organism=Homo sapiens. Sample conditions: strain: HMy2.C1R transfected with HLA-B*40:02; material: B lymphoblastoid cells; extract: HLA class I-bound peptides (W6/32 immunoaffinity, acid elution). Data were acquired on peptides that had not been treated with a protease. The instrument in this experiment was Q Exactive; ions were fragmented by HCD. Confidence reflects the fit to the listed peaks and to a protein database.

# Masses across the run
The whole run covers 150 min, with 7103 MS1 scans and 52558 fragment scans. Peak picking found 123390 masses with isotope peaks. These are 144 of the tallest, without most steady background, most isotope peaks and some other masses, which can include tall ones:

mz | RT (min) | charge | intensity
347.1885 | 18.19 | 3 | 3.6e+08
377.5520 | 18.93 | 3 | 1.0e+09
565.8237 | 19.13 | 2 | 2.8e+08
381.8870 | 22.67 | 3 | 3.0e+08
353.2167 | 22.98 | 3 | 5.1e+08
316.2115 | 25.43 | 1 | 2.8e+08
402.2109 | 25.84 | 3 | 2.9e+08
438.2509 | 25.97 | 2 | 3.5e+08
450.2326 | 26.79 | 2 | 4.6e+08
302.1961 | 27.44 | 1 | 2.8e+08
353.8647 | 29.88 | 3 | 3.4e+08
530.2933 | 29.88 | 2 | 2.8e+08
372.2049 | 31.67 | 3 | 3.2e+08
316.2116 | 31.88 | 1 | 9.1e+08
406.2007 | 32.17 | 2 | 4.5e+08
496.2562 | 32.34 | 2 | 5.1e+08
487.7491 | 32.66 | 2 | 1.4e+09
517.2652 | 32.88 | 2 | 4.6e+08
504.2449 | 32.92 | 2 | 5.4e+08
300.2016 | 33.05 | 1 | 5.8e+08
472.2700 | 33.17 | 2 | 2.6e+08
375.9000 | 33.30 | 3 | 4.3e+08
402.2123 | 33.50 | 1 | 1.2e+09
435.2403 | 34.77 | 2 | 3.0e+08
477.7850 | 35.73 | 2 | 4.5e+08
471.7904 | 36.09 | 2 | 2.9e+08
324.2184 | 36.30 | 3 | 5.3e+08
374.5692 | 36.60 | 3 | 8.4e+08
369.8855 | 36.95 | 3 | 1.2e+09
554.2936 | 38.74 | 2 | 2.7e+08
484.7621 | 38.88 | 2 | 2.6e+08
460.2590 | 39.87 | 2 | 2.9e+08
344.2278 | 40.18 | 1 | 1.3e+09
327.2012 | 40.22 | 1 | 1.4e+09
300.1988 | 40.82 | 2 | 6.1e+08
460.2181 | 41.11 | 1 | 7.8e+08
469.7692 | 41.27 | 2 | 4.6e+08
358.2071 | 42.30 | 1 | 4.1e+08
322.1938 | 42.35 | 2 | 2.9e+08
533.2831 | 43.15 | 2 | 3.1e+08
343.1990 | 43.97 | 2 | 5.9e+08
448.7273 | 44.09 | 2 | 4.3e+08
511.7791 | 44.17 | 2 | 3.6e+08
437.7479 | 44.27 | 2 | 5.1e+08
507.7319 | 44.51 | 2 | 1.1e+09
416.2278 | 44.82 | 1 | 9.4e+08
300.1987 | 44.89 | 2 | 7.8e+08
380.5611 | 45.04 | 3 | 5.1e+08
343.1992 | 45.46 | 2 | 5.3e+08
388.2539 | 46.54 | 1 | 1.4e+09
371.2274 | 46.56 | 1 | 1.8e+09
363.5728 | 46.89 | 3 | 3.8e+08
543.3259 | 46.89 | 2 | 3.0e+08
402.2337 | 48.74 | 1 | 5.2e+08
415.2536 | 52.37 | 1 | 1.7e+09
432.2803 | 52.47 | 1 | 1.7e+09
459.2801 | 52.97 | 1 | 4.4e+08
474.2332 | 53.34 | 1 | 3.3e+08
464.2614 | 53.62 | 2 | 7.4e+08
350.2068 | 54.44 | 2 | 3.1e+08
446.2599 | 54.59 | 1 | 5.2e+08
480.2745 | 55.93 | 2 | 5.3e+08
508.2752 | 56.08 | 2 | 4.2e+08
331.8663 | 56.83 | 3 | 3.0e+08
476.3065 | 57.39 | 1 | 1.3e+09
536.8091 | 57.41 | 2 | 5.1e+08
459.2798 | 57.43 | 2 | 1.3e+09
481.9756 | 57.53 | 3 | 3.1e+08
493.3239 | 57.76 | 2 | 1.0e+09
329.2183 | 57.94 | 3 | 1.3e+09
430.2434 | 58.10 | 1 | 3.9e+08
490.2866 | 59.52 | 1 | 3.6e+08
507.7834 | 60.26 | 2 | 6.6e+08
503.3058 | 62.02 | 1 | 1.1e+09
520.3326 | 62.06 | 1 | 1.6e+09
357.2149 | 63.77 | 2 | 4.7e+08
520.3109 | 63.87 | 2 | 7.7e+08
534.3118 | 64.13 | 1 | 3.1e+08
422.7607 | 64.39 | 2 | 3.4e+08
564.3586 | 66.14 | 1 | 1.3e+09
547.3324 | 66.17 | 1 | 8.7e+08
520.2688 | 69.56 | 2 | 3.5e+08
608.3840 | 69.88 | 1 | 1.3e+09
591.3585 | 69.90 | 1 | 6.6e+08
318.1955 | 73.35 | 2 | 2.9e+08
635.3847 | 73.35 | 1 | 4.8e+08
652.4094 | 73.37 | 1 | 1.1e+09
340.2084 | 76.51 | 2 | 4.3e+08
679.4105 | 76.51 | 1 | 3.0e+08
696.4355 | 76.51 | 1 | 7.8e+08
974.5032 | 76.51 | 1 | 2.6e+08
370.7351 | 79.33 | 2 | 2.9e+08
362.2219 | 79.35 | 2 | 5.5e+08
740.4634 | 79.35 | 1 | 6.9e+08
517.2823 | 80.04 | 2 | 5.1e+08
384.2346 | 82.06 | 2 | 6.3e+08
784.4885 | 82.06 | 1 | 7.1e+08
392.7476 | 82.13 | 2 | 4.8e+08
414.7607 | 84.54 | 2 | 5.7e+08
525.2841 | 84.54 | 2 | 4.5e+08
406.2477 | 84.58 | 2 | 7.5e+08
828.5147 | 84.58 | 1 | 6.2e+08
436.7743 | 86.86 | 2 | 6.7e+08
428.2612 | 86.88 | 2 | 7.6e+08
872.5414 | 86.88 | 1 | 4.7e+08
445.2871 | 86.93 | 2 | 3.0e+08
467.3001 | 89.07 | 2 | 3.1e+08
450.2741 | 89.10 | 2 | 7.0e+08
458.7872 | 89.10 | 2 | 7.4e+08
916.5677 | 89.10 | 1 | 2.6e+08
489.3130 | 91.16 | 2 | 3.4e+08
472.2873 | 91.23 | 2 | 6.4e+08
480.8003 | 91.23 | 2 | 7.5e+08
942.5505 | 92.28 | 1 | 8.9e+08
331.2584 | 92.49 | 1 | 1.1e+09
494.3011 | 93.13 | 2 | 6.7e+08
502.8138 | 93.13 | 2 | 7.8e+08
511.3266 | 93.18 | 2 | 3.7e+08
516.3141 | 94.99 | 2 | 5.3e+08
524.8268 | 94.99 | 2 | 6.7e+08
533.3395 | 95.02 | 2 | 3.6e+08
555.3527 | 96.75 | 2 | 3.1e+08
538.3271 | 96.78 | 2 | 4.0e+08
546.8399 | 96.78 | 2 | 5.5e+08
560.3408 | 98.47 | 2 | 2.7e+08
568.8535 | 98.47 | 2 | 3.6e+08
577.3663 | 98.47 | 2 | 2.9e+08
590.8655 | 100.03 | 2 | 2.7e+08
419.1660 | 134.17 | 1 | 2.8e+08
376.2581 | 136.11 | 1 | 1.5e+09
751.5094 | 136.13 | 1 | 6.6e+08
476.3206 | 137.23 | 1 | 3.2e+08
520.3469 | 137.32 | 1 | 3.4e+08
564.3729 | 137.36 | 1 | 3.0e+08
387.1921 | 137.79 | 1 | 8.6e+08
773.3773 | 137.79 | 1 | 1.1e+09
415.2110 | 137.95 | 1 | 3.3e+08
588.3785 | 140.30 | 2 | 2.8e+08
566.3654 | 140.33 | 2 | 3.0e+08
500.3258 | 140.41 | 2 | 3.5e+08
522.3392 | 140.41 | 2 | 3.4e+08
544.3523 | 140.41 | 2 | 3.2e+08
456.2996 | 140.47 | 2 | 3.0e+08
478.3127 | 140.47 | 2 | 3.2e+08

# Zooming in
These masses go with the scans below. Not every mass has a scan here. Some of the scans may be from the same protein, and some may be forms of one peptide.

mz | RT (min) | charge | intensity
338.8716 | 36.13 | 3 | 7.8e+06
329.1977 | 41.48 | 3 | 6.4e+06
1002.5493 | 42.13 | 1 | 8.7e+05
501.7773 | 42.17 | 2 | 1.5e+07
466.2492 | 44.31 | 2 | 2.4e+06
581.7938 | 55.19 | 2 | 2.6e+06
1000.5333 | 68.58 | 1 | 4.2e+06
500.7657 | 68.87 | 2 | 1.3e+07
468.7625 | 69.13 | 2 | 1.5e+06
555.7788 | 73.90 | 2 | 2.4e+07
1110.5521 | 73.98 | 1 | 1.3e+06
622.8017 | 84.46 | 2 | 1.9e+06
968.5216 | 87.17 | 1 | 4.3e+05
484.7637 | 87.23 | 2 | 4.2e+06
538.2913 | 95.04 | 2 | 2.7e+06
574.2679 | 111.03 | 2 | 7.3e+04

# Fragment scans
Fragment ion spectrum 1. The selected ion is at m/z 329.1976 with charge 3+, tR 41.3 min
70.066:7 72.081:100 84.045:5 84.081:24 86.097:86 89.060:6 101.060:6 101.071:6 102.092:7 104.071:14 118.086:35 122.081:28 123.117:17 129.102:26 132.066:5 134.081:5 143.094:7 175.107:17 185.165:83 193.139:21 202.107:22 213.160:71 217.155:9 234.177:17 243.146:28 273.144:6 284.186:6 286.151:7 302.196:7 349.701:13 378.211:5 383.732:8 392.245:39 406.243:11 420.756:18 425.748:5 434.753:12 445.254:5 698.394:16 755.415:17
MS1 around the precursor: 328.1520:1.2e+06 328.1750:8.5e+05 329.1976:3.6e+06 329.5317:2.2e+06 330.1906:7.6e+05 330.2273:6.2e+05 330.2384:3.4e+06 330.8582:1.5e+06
Plausible peptides:
* KERLGGGLGV [probable, 90%]
Assigned peaks:
mz,ion
72.081,immonium V
84.045,immonium E-H2O
84.081,immonium K-NH3
86.097,immonium L/I
118.086,y1
175.107,y2
349.701,b7 2+
406.243,b8 2+
425.748,b9-H2O 2+
434.753,b9 2+
698.394,b7

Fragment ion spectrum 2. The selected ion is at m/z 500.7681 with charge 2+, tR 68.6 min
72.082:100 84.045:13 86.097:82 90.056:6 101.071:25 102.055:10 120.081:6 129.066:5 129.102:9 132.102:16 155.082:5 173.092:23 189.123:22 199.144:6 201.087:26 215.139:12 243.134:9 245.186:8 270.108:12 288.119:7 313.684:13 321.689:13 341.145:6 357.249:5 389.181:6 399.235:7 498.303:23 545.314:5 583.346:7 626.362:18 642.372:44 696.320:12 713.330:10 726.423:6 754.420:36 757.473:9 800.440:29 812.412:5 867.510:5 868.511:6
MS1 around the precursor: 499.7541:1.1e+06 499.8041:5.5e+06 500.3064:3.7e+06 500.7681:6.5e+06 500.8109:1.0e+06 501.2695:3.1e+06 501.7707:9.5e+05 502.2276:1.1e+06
Plausible peptides:
* AESAPAWRL [probable, 90%]
Assigned peaks:
mz,ion
84.045,immonium E-H2O
86.097,immonium L/I
102.055,immonium E
132.102,y1
173.092,a2
201.087,b2
270.108,b3-H2O
288.119,b3
321.689,y5 2+
341.145,b4-H2O
545.314,y4
642.372,y5
713.330,b7
800.440,y7

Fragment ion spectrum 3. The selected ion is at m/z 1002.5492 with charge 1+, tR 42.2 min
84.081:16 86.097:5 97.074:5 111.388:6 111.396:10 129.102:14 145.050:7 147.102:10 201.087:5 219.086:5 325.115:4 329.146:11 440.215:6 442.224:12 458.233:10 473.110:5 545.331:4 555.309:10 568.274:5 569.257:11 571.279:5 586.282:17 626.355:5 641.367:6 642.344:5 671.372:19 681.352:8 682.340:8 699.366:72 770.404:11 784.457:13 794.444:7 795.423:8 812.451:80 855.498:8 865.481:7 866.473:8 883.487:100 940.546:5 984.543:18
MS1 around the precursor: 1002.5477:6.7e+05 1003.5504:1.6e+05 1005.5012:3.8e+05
Plausible peptides:
* KEAEQILAT [secure, 99%]
Assigned peaks:
mz,ion
84.081,immonium K-NH3
86.097,immonium L/I
201.087,int(EA)
329.146,int(AEQ)
440.215,b4-H2O
545.331,y5
568.274,b5-H2O
569.257,b5-NH3
586.282,b5
671.372,a6
681.352,b6-H2O
682.340,b6-NH3
699.366,b6
784.457,a7
794.444,b7-H2O
795.423,b7-NH3
812.451,b7
855.498,a8
865.481,b8-H2O
883.487,b8
984.543,precursor-H2O

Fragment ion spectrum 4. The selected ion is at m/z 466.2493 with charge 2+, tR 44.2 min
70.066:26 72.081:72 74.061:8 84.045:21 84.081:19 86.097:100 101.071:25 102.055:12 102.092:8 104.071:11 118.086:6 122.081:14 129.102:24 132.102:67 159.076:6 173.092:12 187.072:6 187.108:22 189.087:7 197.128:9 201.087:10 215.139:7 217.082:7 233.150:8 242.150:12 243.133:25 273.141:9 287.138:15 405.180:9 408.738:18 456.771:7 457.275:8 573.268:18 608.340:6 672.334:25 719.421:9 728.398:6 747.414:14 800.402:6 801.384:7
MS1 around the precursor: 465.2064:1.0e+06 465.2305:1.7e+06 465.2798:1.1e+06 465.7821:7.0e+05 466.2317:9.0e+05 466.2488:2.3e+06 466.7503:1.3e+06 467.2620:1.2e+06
Plausible peptides:
* KEM(ox)PAVQL [secure, 99%]
Assigned peaks:
mz,ion
70.066,immonium P
72.081,immonium V
84.045,immonium E-H2O
84.081,immonium K-NH3
86.097,immonium L/I
101.071,immonium Q
102.055,immonium E
132.102,y1
242.150,y2-H2O
243.133,y2-NH3
287.138,b5 2+
405.180,b3
573.268,b5
608.340,b6-CH4SO
672.334,b6
800.402,b7

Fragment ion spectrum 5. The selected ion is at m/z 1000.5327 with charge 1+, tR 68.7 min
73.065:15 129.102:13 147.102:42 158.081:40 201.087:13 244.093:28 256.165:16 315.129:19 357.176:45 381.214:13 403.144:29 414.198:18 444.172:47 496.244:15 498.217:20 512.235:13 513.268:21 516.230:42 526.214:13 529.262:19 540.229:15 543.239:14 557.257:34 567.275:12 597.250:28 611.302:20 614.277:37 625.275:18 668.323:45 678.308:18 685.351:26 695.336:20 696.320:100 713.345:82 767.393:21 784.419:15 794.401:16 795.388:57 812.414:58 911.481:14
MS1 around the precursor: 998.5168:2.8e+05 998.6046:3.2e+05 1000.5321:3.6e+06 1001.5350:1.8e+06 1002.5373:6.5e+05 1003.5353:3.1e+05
Plausible peptides:
* AENELGVVVA [secure, 99%]
Assigned peaks:
mz,ion
201.087,b2
244.093,int(EN)
256.165,int(GVV)
315.129,b3
357.176,int(NEL)
414.198,int(NELG)
444.172,b4
529.262,a5
540.229,b5-NH3
557.257,b5
597.250,b6-NH3
614.277,b6
685.351,a7
695.336,b7-H2O
696.320,b7-NH3
713.345,b7
784.419,a8
794.401,b8-H2O
795.388,b8-NH3
812.414,b8
911.481,b9

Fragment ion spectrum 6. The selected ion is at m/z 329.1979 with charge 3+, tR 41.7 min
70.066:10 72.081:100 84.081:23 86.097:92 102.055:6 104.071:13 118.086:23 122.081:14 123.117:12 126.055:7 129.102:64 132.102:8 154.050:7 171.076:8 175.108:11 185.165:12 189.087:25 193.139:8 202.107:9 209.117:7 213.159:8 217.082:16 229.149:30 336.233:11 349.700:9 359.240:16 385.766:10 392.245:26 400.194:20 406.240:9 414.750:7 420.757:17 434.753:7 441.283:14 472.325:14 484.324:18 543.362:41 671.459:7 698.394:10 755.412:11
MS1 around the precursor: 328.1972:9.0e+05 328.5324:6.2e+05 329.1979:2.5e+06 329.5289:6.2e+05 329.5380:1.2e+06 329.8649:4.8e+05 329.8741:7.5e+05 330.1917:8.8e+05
The same precursor as scan 1 and at about the same time. The peaks in common include that scan's b7, b7 2+, b8 2+, b9 2+, y1 and y2.
Plausible peptides:
* KERLGGGLGV [probable, 90%]
Assigned peaks:
mz,ion
72.081,immonium V
84.081,immonium K-NH3
86.097,immonium L/I
102.055,immonium E
118.086,y1
175.108,y2
349.700,b7 2+
406.240,b8 2+
434.753,b9 2+
698.394,b7

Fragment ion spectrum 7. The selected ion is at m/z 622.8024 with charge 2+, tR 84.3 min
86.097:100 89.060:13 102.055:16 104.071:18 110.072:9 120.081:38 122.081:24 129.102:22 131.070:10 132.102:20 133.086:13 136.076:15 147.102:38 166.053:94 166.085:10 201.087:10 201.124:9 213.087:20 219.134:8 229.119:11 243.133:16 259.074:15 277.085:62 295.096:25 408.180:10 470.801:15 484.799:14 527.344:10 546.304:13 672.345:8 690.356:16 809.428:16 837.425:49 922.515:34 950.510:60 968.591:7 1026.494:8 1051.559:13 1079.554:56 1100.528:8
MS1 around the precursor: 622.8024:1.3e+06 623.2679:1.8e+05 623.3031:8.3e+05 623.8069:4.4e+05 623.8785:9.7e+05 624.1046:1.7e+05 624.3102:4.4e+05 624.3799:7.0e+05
Plausible peptides:
* REFIGSFLEM(ox) [secure, 99%]
Assigned peaks:
mz,ion
86.097,immonium L/I
102.055,immonium E
120.081,immonium F
166.053,y1
243.133,int(LE)
277.085,y2-H2O
295.096,y2
408.180,y3
546.304,b4
672.345,b6-H2O
690.356,b6
809.428,a7
837.425,b7
922.515,a8
950.510,b8
1051.559,a9
1079.554,b9

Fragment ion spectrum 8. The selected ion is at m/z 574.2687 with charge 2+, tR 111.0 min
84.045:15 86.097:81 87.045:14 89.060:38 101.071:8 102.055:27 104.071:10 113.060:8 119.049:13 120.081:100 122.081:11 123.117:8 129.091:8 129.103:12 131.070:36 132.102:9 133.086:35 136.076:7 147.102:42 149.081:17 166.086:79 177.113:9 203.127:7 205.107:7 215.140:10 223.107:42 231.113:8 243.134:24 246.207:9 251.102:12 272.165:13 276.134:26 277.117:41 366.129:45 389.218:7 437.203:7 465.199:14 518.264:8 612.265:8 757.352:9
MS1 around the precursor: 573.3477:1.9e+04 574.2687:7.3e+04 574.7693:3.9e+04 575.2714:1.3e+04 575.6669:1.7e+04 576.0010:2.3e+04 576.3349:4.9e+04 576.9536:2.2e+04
Plausible peptides:
* SYDVFQLEF [probable, 90%]
Assigned peaks:
mz,ion
84.045,immonium E-H2O
86.097,immonium L/I
101.071,immonium Q
102.055,immonium E
120.081,immonium F
136.076,immonium Y
166.086,y1
215.140,int(LE-CO)
223.107,a2
243.134,int(LE)
251.102,b2
276.134,int(FQ)
277.117,y2-H2O
366.129,b3
389.218,int(FQL)
437.203,a4
465.199,b4
518.264,y4-H2O
612.265,b5

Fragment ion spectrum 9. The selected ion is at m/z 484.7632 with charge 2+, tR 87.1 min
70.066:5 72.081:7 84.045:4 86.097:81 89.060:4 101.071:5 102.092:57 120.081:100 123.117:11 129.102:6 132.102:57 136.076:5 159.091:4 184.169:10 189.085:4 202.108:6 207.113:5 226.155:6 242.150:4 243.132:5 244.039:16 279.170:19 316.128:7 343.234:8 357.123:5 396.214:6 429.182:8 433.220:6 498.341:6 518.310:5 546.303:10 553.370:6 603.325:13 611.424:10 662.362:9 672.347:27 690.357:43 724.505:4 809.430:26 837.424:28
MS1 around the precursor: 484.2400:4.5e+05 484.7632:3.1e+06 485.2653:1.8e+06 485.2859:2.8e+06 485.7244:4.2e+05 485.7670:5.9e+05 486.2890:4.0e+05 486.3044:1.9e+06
Relative to scan 7, this peptide measures about 276.08 Da lighter. The peaks in common include scan 7's b4, b6 and b7. Moved by the same mass: that scan's y3 to 132.102 (y1 here).
Plausible peptides:
* REFIGSFL [secure, 99%]
Assigned peaks:
mz,ion
84.045,immonium E-H2O
86.097,immonium L/I
120.081,immonium F
132.102,y1
279.170,y2
433.220,b3
518.310,a4
546.303,b4
603.325,b5
662.362,a6
672.347,b6-H2O
690.357,b6
809.430,a7
837.424,b7

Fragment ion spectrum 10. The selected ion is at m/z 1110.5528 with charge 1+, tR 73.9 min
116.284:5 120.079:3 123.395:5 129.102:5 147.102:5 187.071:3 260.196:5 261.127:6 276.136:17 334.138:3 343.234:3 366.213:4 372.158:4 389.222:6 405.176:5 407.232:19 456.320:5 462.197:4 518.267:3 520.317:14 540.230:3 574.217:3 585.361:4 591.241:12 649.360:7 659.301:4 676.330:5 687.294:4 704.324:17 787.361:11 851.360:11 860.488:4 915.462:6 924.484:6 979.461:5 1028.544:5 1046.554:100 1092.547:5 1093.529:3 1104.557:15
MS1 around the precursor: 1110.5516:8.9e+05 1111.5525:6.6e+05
Plausible peptides:
* GEFQELM(ox)KL [secure, 99%]
Assigned peaks:
mz,ion
120.079,immonium F
187.071,b2
260.196,y2
334.138,b3
343.234,y3-CH4SO
389.222,y3-H2O
405.176,int(EFQ)
407.232,y3
456.320,y4-CH4SO
462.197,b4
518.267,int(ELM(ox)K)
520.317,y4
574.217,b5-NH3
585.361,y5-CH4SO
591.241,b5
649.360,y5
676.330,a6
687.294,b6-NH3
704.324,b6
787.361,b7-CH4SO
851.360,b7
860.488,y7-CH4SO
915.462,b8-CH4SO
924.484,y7
979.461,b8
1046.554,precursor-CH4SO
1092.547,precursor-H2O
1093.529,precursor-NH3

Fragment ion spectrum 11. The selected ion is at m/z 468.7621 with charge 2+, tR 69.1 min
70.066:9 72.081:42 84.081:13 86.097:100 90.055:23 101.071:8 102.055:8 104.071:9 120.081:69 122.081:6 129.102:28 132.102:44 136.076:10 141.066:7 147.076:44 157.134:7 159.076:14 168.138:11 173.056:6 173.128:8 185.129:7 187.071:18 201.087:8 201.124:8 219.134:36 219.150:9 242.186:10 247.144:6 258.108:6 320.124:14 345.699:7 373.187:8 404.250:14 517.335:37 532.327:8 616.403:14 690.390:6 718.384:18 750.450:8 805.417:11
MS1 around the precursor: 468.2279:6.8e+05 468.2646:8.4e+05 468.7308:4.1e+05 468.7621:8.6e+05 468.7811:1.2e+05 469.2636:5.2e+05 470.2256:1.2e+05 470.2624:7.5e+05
Plausible peptides:
* ADVRLYSL [probable, 90%]
Assigned peaks:
mz,ion
72.081,immonium V
86.097,immonium L/I
132.102,y1
136.076,immonium Y
159.076,a2
187.071,b2
201.124,y2-H2O
219.134,y2
532.327,int(VRLY)
690.390,a6
718.384,b6
750.450,y6
805.417,b7

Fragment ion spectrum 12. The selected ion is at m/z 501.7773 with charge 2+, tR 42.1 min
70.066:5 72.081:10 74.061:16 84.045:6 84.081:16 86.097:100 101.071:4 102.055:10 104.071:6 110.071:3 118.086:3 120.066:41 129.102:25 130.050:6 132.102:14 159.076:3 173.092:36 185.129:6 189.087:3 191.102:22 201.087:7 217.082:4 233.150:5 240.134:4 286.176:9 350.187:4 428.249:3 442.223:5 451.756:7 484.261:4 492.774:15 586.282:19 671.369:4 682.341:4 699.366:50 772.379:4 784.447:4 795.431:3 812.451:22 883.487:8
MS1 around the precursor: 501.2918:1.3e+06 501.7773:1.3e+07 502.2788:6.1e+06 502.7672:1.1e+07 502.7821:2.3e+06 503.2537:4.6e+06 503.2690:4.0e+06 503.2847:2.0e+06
Same neutral mass as scan 3, at another charge and at about the same time. Recurring here: scan 3's b5, b6, b7 and b8.
Plausible peptides:
* KEAEQILAT [secure, 99%]
Assigned peaks:
mz,ion
74.061,immonium T
84.045,immonium E-H2O
84.081,immonium K-NH3
86.097,immonium L/I
101.071,immonium Q
102.055,y1-H2O
120.066,y1
173.092,y2-H2O
185.129,int(LA)
191.102,y2
201.087,int(EA)
240.134,b2-H2O
286.176,y3-H2O
350.187,b6 2+
492.774,precursor-H2O 2+
586.282,b5
671.369,a6
682.341,b6-NH3
699.366,b6
795.431,b7-NH3
812.451,b7
883.487,b8

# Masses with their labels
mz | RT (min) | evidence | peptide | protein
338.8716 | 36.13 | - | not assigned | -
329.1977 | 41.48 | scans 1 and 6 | KERLGGGLGV | MED4
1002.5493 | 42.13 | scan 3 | KEAEQILAT | MED4
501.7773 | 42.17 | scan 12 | KEAEQILAT | MED4
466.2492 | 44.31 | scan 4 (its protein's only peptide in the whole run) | KEM(ox)PAVQL | SPRYD7 (rests on one peptide)
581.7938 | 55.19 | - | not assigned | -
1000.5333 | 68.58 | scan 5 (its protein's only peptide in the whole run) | AENELGVVVA | EXOSC1 (rests on one peptide)
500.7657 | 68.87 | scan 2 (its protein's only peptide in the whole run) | AESAPAWRL | PDCD2 (rests on one peptide)
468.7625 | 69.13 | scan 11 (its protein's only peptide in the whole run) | ADVRLYSL | PIGB (rests on one peptide)
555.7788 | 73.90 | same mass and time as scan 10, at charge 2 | GEFQELM(ox)KL | MED4
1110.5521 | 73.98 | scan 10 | GEFQELM(ox)KL | MED4
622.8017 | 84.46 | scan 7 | REFIGSFLEM(ox) | PCYT1A
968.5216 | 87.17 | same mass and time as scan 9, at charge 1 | REFIGSFL | PCYT1A
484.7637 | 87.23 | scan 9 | REFIGSFL | PCYT1A
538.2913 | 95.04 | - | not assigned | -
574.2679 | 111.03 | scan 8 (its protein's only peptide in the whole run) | SYDVFQLEF | FSCN1 (rests on one peptide)

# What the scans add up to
- Scans 1, 3, 6, 10 and 12: 3 peptides of Mediator of RNA polymerase II transcription subunit 4 (MED4, Q9NPJ6). These scans cover residues 11-20, 74-82 and 115-123 of its 270 residues.
- Scans 7 and 9: 2 peptides of Choline-phosphate cytidylyltransferase A (PCYT1A, P49585). These scans cover residues 283-292 of its 367 residues.